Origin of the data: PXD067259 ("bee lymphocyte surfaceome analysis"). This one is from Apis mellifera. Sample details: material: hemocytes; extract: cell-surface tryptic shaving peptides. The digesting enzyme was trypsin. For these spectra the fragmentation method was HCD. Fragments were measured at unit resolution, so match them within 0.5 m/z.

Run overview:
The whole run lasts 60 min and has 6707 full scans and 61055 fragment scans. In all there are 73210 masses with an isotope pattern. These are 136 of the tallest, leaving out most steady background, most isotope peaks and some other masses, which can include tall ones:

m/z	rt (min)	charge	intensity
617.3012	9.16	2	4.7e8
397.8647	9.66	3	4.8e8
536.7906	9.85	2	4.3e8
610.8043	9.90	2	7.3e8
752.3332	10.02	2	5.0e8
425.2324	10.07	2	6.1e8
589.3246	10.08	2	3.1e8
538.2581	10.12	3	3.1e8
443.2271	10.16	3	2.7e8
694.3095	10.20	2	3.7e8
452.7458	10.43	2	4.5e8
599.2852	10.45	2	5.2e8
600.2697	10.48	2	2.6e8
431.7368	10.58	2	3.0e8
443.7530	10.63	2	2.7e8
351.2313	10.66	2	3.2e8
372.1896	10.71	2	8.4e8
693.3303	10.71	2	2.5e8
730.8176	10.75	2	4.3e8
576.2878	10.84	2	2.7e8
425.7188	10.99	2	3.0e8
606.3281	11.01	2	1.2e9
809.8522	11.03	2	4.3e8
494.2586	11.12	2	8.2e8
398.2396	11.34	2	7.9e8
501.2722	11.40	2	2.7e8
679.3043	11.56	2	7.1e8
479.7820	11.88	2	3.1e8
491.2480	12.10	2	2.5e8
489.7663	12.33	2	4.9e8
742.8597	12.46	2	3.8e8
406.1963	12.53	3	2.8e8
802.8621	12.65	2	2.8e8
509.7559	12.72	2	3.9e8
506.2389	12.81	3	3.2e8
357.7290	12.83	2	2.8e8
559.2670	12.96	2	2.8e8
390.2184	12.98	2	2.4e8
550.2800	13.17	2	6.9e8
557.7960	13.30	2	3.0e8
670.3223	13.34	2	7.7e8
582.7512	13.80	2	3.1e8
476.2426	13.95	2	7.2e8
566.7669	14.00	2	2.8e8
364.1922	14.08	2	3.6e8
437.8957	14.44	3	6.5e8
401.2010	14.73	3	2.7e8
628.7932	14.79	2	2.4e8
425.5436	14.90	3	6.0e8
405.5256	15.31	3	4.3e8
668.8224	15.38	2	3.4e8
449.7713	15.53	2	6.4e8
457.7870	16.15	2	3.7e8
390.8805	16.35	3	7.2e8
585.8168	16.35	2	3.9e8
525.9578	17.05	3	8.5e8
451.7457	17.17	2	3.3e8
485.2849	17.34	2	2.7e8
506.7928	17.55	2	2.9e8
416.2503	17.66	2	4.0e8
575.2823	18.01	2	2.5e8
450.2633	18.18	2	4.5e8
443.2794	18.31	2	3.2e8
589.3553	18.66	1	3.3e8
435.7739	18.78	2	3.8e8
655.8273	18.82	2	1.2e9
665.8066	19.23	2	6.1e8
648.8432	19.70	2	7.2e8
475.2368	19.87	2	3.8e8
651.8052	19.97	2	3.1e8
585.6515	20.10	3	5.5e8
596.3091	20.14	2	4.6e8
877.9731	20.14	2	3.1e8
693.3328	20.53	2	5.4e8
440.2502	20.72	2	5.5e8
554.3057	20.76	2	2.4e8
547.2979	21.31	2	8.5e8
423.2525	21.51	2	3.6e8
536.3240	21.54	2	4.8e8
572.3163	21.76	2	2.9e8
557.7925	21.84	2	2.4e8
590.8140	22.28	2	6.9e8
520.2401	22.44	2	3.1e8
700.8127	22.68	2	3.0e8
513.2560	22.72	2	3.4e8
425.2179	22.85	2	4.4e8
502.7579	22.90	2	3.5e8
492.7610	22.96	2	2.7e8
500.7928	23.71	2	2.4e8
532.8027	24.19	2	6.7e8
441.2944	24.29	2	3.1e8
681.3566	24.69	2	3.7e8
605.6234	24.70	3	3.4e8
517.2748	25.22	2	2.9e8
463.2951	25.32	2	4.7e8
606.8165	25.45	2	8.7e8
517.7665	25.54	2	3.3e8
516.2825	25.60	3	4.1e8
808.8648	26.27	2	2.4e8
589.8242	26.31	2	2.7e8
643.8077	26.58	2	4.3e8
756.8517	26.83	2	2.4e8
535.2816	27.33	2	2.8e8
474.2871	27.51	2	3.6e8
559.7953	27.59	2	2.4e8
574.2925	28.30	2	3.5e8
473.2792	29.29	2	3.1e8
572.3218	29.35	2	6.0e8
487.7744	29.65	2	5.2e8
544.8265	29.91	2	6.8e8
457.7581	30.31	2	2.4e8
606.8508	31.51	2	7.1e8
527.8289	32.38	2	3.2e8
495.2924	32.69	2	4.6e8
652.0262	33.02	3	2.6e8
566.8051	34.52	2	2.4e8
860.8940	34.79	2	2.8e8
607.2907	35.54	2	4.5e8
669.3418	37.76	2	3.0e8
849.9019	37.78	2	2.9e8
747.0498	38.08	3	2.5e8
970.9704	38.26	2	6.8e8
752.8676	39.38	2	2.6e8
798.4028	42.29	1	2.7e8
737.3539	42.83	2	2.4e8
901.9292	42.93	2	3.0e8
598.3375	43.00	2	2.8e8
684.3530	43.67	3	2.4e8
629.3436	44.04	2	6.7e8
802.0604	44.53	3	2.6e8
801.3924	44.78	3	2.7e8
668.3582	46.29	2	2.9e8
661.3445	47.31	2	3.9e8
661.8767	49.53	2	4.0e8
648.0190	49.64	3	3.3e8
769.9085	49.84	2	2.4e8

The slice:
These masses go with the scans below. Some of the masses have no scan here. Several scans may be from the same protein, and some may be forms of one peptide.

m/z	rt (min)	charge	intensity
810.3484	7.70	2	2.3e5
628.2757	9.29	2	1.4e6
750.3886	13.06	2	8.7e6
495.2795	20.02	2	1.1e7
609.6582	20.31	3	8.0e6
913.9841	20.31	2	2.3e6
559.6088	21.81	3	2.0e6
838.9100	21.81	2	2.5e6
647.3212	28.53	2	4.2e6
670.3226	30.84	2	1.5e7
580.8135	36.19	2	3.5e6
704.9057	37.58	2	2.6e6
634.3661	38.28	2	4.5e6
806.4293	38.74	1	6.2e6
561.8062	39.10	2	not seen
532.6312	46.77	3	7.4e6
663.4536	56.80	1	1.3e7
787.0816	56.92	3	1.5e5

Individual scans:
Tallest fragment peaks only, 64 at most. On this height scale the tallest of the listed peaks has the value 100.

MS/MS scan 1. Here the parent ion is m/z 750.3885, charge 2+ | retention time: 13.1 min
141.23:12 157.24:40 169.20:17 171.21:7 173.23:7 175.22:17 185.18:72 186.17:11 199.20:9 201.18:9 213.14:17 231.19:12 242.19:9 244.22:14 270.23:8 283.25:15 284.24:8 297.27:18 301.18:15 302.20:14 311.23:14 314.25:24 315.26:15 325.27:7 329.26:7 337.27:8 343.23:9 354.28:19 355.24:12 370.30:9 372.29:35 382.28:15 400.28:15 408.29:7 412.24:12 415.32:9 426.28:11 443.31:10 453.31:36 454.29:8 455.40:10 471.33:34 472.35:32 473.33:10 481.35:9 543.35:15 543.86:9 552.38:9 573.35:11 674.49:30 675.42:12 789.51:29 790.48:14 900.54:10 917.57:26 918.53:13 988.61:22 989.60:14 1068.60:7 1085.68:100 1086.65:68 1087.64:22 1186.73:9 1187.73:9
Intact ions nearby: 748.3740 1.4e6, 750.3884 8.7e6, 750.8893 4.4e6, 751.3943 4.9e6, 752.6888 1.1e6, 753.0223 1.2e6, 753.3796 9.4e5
Possible identities: {"LAETPAQDTTPVTR": "high"}
Interpreted peaks: 157.24 (a2), 175.22 (y1), 185.18 (b2), 314.25 (b3), 415.32 (b4), 455.40 (y4-NH3), 543.35 (y10^2), 573.35 (y5), 674.49 (y6), 675.42 (y6 13C), 789.51 (y7), 790.48 (y7 13C), 900.54 (y8-NH3), 917.57 (y8), 918.53 (y8 13C), 988.61 (y9), 989.60 (y9 13C), 1068.60 (y10-NH3), 1085.68 (y10), 1086.65 (y10 13C), 1186.73 (y11)

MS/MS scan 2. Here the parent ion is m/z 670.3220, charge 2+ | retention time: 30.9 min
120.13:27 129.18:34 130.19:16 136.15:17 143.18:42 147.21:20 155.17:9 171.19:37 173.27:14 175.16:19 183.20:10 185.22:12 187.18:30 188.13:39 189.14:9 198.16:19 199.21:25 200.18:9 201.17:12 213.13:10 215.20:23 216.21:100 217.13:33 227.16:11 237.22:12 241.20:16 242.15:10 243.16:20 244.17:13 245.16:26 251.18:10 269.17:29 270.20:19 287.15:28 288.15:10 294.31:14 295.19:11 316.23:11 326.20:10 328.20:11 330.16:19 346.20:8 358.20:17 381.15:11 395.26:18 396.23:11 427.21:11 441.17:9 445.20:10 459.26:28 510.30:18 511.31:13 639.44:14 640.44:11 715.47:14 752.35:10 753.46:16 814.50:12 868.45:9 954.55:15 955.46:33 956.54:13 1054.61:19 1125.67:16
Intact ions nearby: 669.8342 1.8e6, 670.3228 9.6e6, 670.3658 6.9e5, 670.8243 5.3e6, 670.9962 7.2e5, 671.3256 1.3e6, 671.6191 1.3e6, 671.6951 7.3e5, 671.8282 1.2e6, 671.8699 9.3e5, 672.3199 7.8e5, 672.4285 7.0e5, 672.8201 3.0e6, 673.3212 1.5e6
Possible identities: {"NTAVSDIEDTFK": "high"}
Interpreted peaks: 120.13 (imm. F), 129.18 (y1-H2O), 147.21 (y1), 188.13 (a2), 198.16 (b2-H2O), 199.21 (b2-NH3), 216.21 (b2), 269.17 (b3-H2O), 287.15 (b3), 294.31 (y2), 358.20 (a4), 395.26 (y3), 445.20 (a5), 510.30 (y4), 639.44 (y5), 752.35 (y6), 954.55 (y8)

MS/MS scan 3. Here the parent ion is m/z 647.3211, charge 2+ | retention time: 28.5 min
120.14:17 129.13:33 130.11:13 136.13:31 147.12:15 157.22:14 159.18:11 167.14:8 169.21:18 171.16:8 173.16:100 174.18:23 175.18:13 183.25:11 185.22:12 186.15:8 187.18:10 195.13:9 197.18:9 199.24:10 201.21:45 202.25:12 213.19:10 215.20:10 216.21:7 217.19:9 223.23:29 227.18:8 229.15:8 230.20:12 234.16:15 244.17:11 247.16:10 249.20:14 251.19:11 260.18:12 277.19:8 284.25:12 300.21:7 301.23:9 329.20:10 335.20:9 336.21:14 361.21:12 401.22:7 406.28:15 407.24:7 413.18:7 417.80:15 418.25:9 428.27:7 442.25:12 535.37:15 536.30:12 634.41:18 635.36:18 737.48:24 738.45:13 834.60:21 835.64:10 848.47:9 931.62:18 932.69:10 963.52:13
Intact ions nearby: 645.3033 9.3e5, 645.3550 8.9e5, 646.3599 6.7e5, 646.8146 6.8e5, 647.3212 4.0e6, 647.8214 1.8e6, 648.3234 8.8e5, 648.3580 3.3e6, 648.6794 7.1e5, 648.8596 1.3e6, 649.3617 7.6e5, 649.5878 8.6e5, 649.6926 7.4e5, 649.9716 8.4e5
Possible identities: {"SLMDNVVEATSK": "high"}
Interpreted peaks: 129.13 (y1-H2O), 147.12 (y1), 173.16 (a2), 183.25 (b2-H2O), 201.21 (b2), 217.19 (y2-NH3), 234.16 (y2), 335.20 (y3), 406.28 (y4), 535.37 (y5), 634.41 (y6)

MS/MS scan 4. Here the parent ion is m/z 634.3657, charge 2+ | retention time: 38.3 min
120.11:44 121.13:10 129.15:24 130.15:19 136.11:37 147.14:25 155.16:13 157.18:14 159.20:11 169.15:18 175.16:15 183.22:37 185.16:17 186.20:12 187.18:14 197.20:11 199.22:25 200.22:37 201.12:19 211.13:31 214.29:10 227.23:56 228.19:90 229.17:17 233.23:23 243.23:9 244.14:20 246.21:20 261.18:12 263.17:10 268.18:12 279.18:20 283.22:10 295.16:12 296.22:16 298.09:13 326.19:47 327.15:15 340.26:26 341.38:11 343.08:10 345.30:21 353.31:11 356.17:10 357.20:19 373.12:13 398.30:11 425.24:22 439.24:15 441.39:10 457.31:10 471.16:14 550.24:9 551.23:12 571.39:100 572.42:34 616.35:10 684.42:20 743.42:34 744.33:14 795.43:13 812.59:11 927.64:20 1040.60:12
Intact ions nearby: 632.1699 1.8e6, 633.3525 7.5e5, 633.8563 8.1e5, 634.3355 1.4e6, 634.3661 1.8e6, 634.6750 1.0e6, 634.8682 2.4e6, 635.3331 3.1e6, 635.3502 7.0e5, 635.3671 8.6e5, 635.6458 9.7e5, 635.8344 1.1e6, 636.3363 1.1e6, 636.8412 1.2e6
Possible identities: {"INLDQIPEVVK": "high"}
Interpreted peaks: 129.15 (y1-H2O), 147.14 (y1), 200.22 (a2), 211.13 (b2-NH3), 228.19 (b2), 246.21 (y2), 345.30 (y3), 439.24 (b4-NH3), 457.31 (y4-NH3), 571.39 (y5), 572.42 (y5 13C), 684.42 (y6), 812.59 (y7), 927.64 (y8), 1040.60 (y9)

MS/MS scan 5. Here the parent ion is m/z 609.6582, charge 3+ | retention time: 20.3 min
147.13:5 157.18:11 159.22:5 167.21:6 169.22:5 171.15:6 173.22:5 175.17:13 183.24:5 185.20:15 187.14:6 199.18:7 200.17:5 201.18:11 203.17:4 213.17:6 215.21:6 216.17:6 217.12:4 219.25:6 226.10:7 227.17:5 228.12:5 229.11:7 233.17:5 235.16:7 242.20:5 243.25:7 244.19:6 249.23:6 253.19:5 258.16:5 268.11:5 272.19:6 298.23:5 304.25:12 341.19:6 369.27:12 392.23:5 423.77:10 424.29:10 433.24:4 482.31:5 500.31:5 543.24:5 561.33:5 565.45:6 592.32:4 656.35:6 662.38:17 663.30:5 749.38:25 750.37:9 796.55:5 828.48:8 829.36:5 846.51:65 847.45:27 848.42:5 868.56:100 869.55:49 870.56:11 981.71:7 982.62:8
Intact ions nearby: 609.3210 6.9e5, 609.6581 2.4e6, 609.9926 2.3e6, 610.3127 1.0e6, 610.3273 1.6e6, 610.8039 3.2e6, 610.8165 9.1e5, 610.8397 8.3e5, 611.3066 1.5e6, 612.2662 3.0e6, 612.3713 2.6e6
Possible identities: {"VLRPVTSDIPSTQEER": "high"}
Interpreted peaks: 157.18 (y1-H2O), 175.17 (y1), 185.20 (a2 or b3^2), 213.17 (b2), 304.25 (y2), 369.27 (b3), 423.77 (y7^2), 433.24 (y3), 561.33 (y4), 565.45 (b5), 662.38 (y5), 663.30 (y5 13C), 749.38 (y6), 750.37 (y6 13C), 828.48 (y7-H2O), 829.36 (y7-H2O 13C), 846.51 (y7), 847.45 (y7 13C), 868.56 (b8), 869.55 (b8 13C), 981.71 (b9)

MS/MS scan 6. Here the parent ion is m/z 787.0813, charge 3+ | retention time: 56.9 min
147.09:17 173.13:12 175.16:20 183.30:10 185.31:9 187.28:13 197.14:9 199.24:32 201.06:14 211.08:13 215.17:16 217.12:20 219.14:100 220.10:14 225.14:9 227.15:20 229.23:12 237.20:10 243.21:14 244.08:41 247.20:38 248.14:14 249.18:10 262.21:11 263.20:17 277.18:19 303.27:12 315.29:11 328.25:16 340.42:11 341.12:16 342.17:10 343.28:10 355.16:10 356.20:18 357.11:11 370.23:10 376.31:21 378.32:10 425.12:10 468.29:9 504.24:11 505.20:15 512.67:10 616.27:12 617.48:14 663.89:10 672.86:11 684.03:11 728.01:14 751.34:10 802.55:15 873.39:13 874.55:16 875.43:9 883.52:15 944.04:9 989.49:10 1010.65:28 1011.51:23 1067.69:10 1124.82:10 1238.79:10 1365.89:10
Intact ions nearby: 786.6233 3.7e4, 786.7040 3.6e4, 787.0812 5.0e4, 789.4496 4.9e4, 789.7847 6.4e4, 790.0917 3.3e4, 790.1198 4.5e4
Possible identities: not identified

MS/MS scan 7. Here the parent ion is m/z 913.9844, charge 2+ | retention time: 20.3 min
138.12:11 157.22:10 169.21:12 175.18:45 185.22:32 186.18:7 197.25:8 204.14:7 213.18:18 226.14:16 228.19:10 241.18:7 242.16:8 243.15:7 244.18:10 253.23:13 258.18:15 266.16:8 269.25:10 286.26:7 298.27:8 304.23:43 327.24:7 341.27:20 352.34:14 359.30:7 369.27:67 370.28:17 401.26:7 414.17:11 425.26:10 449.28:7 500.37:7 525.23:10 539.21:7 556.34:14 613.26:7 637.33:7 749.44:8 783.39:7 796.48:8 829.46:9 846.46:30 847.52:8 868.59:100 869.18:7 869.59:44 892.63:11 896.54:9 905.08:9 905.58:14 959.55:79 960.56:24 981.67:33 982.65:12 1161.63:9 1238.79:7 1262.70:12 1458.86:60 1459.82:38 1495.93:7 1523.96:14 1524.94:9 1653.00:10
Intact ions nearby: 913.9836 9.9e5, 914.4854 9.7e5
Same neutral mass as scan 5, in a different charge state and at about the same time. The peaks in common include scan 5's b2, b3, b8, b9, y1, y2, y6 and y7.
Possible identities: {"VLRPVTSDIPSTQEER": "high"}
Interpreted peaks: 157.22 (y1-H2O), 175.18 (y1), 185.22 (a2), 213.18 (b2), 286.26 (y2-H2O), 304.23 (y2), 341.27 (a3), 352.34 (b3-NH3), 369.27 (b3), 370.28 (b3 13C), 449.28 (b4-NH3), 749.44 (y6), 829.46 (y7-NH3), 846.46 (y7), 847.52 (y7 13C), 868.59 (b8), 905.08 (precursor-H2O^2), 959.55 (y8), 960.56 (y8 13C), 981.67 (b9), 982.65 (b9 13C), 1161.63 (y10), 1238.79 (a12), 1262.70 (y11), 1458.86 (y13), 1459.82 (y13 13C), 1495.93 (a14), 1523.96 (b14), 1524.94 (b14 13C), 1653.00 (b15)

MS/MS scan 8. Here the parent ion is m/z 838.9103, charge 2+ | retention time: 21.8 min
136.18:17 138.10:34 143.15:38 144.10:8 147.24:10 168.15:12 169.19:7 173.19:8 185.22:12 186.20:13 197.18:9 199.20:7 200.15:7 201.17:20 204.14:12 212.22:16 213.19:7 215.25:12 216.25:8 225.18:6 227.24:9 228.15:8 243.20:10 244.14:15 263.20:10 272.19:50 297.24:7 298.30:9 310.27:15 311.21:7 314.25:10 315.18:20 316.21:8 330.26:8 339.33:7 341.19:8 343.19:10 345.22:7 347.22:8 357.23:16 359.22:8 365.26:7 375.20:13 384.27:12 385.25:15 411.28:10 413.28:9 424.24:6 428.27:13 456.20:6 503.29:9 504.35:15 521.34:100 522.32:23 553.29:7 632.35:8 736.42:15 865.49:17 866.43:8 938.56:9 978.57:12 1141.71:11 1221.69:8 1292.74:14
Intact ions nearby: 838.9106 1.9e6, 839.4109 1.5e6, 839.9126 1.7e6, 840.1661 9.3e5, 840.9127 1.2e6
Possible identities: {"AAEIANEIESQPNYK": "high"}
Interpreted peaks: 136.18 (imm. Y), 143.15 (b2), 147.24 (y1), 244.14 (a3), 272.19 (b3), 310.27 (y2), 357.23 (a4), 385.25 (b4), 424.24 (y3), 428.27 (a5), 456.20 (b5), 503.29 (y4-H2O), 504.35 (y4-NH3), 521.34 (y4), 522.32 (y4 13C), 553.29 (b6-NH3), 632.35 (y5-NH3), 736.42 (y6), 865.49 (y7), 866.43 (y7 13C), 978.57 (y8), 1221.69 (y10), 1292.74 (y11)

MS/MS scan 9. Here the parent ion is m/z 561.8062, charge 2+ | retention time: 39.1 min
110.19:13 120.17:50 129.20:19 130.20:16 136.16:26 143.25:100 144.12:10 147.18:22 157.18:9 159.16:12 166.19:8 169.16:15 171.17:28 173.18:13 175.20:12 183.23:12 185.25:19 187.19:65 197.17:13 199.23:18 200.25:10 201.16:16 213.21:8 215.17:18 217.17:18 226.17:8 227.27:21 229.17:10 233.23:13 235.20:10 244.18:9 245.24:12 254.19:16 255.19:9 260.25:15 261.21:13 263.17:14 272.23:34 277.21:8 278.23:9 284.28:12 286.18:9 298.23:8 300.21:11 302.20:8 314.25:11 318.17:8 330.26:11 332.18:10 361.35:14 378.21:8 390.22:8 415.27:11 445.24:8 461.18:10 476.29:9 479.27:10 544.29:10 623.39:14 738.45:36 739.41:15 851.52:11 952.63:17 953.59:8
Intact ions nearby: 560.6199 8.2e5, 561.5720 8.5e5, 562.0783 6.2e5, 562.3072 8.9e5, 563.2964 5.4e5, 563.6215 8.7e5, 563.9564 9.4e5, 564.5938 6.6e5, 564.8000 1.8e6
Possible identities: {"GITIDFDTLK": "high"}
Interpreted peaks: 120.17 (imm. F), 129.20 (y1-H2O), 143.25 (a2), 147.18 (y1), 171.17 (b2), 244.18 (a3), 254.19 (b3-H2O), 260.25 (y2), 272.23 (b3), 361.35 (y3), 476.29 (y4), 623.39 (y5), 738.45 (y6), 739.41 (y6 13C), 851.52 (y7), 952.63 (y8), 953.59 (y8 13C)

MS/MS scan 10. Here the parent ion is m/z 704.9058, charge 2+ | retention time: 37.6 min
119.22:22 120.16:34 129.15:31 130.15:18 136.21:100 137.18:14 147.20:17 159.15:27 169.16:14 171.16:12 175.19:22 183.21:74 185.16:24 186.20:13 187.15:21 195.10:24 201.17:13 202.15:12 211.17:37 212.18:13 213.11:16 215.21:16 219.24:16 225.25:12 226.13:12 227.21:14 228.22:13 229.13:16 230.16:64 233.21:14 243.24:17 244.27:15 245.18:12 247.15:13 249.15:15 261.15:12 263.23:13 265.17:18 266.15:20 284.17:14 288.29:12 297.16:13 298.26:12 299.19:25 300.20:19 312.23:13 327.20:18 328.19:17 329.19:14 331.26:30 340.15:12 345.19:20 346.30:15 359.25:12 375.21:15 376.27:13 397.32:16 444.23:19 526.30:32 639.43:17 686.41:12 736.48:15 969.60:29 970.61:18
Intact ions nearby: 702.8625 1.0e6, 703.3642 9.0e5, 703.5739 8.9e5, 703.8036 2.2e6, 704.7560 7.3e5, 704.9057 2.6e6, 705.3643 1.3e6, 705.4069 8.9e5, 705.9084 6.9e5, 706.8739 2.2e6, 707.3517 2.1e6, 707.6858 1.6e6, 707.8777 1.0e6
Possible identities: {"TQPIPSVLEIPSK": "fairly high"}
Interpreted peaks: 129.15 (y1-H2O), 147.20 (y1), 213.11 (b2-NH3), 230.16 (b2), 299.19 (a3), 327.20 (b3), 331.26 (y3), 444.23 (y4), 686.41 (y6), 969.60 (y9), 970.61 (y9 13C)

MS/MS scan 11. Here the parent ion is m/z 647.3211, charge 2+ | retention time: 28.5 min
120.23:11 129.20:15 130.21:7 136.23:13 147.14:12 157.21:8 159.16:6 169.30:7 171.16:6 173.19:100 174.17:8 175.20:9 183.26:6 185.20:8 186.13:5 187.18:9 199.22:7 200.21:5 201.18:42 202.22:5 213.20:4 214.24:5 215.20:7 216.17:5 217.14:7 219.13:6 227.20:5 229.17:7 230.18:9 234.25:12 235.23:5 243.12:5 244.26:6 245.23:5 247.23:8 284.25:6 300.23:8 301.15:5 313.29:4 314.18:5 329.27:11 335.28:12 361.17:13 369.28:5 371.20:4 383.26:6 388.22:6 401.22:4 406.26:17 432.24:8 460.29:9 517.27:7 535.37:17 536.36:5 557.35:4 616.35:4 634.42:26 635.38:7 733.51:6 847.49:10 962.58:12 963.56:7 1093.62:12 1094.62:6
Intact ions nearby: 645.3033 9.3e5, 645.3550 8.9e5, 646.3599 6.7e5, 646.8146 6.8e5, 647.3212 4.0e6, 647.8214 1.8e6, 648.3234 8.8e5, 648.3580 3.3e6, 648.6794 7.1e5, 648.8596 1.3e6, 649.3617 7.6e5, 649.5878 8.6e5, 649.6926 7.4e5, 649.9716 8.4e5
The same precursor as scan 3 and at about the same time. Shared peaks include scan 3's b2, y1, y2, y3, y4, y5 and y6.
Possible identities: {"SLMDNVVEATSK": "high"}
Interpreted peaks: 129.20 (y1-H2O), 147.14 (y1), 173.19 (a2), 183.26 (b2-H2O), 201.18 (b2), 217.14 (y2-NH3), 234.25 (y2), 314.18 (b3-H2O), 335.28 (y3), 388.22 (y4-H2O), 406.26 (y4), 517.27 (y5-H2O), 535.37 (y5), 536.36 (y5 13C), 616.35 (y6-H2O), 634.42 (y6), 635.38 (y6 13C), 733.51 (y7), 847.49 (y8), 962.58 (y9), 963.56 (y9 13C), 1093.62 (y10), 1094.62 (y10 13C)

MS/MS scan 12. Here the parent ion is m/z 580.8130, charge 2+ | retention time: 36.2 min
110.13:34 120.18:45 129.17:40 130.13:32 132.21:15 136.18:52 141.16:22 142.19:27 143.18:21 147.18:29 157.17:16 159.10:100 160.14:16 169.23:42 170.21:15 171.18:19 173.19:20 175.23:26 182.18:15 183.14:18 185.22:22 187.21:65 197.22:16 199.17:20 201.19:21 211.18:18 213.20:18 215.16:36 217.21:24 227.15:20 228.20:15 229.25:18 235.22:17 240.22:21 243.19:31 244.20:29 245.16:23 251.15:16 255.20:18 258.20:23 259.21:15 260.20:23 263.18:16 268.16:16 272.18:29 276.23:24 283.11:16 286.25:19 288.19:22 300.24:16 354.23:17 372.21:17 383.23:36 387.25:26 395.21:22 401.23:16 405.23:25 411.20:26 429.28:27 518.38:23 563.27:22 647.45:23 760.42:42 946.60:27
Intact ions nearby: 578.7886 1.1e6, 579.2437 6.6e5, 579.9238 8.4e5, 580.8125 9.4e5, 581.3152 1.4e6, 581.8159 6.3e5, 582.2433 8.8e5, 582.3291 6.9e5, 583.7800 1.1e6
Possible identities: {"LTWLEIEEK": "high"}
Interpreted peaks: 129.17 (y1-H2O), 147.18 (y1), 159.10 (imm. W), 187.21 (a2), 197.22 (b2-H2O), 215.16 (b2), 258.20 (y2-H2O), 276.23 (y2), 383.23 (b3-H2O), 387.25 (y3-H2O), 401.23 (b3), 405.23 (y3), 518.38 (y4), 647.45 (y5), 760.42 (y6), 946.60 (y7)

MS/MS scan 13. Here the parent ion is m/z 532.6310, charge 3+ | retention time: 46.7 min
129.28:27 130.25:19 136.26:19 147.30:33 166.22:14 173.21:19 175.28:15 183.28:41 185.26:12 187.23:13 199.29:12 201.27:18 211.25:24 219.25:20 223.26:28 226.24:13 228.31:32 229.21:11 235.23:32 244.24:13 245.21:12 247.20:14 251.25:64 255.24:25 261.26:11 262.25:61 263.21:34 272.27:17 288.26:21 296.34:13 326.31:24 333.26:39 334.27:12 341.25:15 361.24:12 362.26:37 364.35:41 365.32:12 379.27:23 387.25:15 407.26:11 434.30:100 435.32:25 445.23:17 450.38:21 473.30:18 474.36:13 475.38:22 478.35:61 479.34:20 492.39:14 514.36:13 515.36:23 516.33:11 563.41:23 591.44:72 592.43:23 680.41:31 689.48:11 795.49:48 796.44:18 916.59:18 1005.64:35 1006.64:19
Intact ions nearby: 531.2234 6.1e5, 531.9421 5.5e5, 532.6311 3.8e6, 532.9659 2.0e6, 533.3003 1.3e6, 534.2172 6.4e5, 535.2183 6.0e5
Possible identities: {"VQIHLPIDFVTADK": "high"}
Interpreted peaks: 147.30 (y1), 228.31 (b2), 244.24 (y2-H2O), 262.25 (y2), 296.34 (b5^2), 333.26 (y3), 341.25 (b3), 434.30 (y4), 435.32 (y4 13C), 478.35 (b4), 479.34 (b4 13C), 515.36 (y5-H2O), 563.41 (a5), 591.44 (b5), 592.43 (b5 13C), 680.41 (y6), 795.49 (y7), 796.44 (y7 13C), 916.59 (b8), 1005.64 (y9), 1006.64 (y9 13C)

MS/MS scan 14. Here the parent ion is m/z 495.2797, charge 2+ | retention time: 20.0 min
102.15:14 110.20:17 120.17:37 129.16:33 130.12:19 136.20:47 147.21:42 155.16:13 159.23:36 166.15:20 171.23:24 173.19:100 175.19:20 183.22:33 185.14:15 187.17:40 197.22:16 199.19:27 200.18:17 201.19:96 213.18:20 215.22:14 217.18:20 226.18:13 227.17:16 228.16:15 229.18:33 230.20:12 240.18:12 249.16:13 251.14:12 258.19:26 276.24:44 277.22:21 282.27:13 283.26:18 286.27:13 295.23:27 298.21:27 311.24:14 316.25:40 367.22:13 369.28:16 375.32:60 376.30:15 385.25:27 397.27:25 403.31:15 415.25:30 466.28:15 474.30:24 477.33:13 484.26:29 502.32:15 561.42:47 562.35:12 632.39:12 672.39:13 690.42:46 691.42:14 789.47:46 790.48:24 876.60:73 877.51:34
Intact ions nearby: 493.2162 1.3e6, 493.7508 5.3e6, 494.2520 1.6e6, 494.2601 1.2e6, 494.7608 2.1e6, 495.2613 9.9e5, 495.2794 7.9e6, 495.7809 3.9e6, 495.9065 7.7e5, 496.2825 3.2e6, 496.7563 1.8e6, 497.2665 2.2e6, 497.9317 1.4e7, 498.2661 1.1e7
Possible identities: {"ISVESVVEK": "high"}
Interpreted peaks: 129.16 (y1-H2O), 147.21 (y1), 173.19 (a2), 183.22 (b2-H2O), 201.19 (b2), 258.19 (y2-H2O), 276.24 (y2), 282.27 (b3-H2O), 375.32 (y3), 376.30 (y3 13C), 474.30 (y4), 561.42 (y5), 562.35 (y5 13C), 672.39 (y6-H2O), 690.42 (y6), 691.42 (y6 13C), 789.47 (y7), 790.48 (y7 13C), 876.60 (y8), 877.51 (y8 13C)

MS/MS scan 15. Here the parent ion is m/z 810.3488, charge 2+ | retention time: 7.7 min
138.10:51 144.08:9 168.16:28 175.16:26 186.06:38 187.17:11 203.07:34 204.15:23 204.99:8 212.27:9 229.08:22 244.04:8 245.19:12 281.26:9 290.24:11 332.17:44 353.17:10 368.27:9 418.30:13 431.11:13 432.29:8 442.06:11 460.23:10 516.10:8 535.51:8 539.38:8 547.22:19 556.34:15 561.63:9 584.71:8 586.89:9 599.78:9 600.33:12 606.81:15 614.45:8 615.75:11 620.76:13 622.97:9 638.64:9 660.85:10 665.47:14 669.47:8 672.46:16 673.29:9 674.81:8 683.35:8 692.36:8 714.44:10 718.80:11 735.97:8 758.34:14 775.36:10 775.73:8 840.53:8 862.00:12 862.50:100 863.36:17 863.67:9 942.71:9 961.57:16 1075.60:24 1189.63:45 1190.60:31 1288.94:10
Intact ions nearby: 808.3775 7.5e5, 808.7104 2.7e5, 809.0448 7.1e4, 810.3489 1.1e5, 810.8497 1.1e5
Possible identities: {"SDEVNNVSNNEQDR": "high"}
Interpreted peaks: 175.16 (y1 or a2), 203.07 (b2), 290.24 (y2), 332.17 (b3), 418.30 (y3), 431.11 (b4), 547.22 (y4), 758.34 (b7), 775.36 (y6), 862.50 (y7), 863.36 (y7 13C), 961.57 (y8), 1075.60 (y9), 1189.63 (y10), 1190.60 (y10 13C)

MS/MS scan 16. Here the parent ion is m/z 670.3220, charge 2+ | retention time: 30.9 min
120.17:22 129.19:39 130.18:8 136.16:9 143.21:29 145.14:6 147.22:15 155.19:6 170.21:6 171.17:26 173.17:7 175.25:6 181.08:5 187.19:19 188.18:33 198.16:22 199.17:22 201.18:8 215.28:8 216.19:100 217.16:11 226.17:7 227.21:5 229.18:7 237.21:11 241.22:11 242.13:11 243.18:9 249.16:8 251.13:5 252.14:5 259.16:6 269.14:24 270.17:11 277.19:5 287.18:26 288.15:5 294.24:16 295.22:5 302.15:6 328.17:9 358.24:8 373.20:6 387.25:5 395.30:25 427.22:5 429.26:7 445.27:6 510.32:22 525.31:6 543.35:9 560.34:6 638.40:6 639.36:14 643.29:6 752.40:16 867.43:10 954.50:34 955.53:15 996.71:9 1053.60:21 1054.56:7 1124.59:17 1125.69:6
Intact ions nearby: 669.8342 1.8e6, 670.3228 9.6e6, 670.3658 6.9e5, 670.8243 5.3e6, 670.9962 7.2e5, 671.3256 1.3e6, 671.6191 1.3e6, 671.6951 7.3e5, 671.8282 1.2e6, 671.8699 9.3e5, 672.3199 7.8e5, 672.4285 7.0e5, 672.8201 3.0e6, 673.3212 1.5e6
Same precursor as scan 2 and at about the same time. Shared peaks include that scan's b3, y1, y2, y3, y4, y5, y6 and y8.
Possible identities: {"NTAVSDIEDTFK": "high"}
Interpreted peaks: 120.17 (imm. F), 129.19 (y1-H2O), 147.22 (y1), 188.18 (a2), 198.16 (b2-H2O), 216.19 (b2), 259.16 (a3), 269.14 (b3-H2O), 277.19 (y2-NH3), 287.18 (b3), 294.24 (y2), 358.24 (a4), 395.30 (y3), 445.27 (a5), 510.32 (y4), 560.34 (a6), 639.36 (y5), 752.40 (y6), 867.43 (y7), 954.50 (y8), 955.53 (y8 13C), 1053.60 (y9), 1054.56 (y9 13C), 1124.59 (y10), 1125.69 (y10 13C)

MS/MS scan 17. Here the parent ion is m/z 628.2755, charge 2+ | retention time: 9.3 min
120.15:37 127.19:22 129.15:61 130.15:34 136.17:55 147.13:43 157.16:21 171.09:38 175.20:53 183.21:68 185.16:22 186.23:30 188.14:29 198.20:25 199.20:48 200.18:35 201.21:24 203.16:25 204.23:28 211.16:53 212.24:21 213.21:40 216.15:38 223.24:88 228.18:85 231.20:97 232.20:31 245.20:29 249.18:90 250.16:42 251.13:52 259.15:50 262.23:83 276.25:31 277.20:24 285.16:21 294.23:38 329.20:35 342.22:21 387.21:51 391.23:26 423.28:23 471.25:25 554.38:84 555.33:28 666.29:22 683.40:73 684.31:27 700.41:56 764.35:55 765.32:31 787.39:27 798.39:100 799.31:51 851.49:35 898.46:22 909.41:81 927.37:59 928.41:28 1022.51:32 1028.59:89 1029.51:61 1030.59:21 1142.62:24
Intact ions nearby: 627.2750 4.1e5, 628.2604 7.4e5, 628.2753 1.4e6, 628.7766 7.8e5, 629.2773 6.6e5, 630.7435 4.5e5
Possible identities: {"LNTEDEYESR": "high"}
Interpreted peaks: 136.17 (imm. Y), 157.16 (y1-H2O), 175.20 (y1), 211.16 (b2-NH3), 228.18 (b2), 245.20 (y2-NH3), 262.23 (y2), 329.20 (b3), 342.22 (y5^2), 391.23 (y3), 554.38 (y4), 666.29 (y5-NH3), 683.40 (y5), 798.39 (y6), 799.31 (y6 13C), 927.37 (y7), 928.41 (y7 13C), 1028.59 (y8), 1029.51 (y8 13C), 1142.62 (y9)

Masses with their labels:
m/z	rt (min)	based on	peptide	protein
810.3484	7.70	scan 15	SDEVNNVSNNEQDR	Protein purity of essence isoform X1 (A0A7M7H1F1)
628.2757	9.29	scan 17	LNTEDEYESR	Protein GPR107 isoform X1 (A0A7M7LSN1)
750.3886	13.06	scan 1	LAETPAQDTTPVTR	Ataxin-2-like protein isoform X1 (A0A7M7IDZ7)
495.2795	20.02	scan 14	ISVESVVEK	Ataxin-2-like protein isoform X1 (A0A7M7IDZ7)
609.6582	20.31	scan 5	VLRPVTSDIPSTQEER	Protein GPR107 isoform X1 (A0A7M7LSN1)
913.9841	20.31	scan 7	VLRPVTSDIPSTQEER	Protein GPR107 isoform X1 (A0A7M7LSN1)
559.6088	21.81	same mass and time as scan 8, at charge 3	AAEIANEIESQPNYK	Ataxin-2-like protein isoform X1 (A0A7M7IDZ7)
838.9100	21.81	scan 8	AAEIANEIESQPNYK	Ataxin-2-like protein isoform X1 (A0A7M7IDZ7)
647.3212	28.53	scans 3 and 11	SLMDNVVEATSK	Phosphoglycerate kinase (A0A7M7R8E3)
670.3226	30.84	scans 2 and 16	NTAVSDIEDTFK	V-type proton ATPase subunit F (A0A7M7RAE3)
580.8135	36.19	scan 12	LTWLEIEEK	Glycine--tRNA ligase (A0A7M7R6D3)
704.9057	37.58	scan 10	TQPIPSVLEIPSK	V-type proton ATPase subunit F (A0A7M7RAE3)
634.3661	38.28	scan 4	INLDQIPEVVK	Glycine--tRNA ligase (A0A7M7R6D3)
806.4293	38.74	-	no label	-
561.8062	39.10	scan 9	GITIDFDTLK	Glycine--tRNA ligase (A0A7M7R6D3)
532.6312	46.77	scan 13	VQIHLPIDFVTADK	Phosphoglycerate kinase (A0A7M7R8E3)
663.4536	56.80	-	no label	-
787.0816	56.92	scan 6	no label	-

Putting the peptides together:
- Scans 1, 8 and 14: 3 peptides of Ataxin-2-like protein isoform X1 (LOC409151, A0A7M7IDZ7). These scans cover residues 86-94, 207-221 and 472-485 of its 861 residues.
- Scans 2, 10 and 16: 2 peptides of V-type proton ATPase subunit F (552476, A0A7M7RAE3). These scans cover residues 46-57 and 86-98 of its 123 residues.
- Scans 3, 11 and 13: 2 peptides of Phosphoglycerate kinase (411576, A0A7M7R8E3). These scans cover residues 276-289 and 352-363 of its 415 residues.
- Scans 4, 9 and 12: 3 peptides of Glycine--tRNA ligase (408392, A0A7M7R6D3). These scans cover residues 676-685, 703-713 and 720-728 of its 740 residues.
- Scans 5, 7 and 17: 2 peptides of Protein GPR107 isoform X1 (LOC725576, A0A7M7LSN1). These scans cover residues 177-186 and 553-568 of its 582 residues.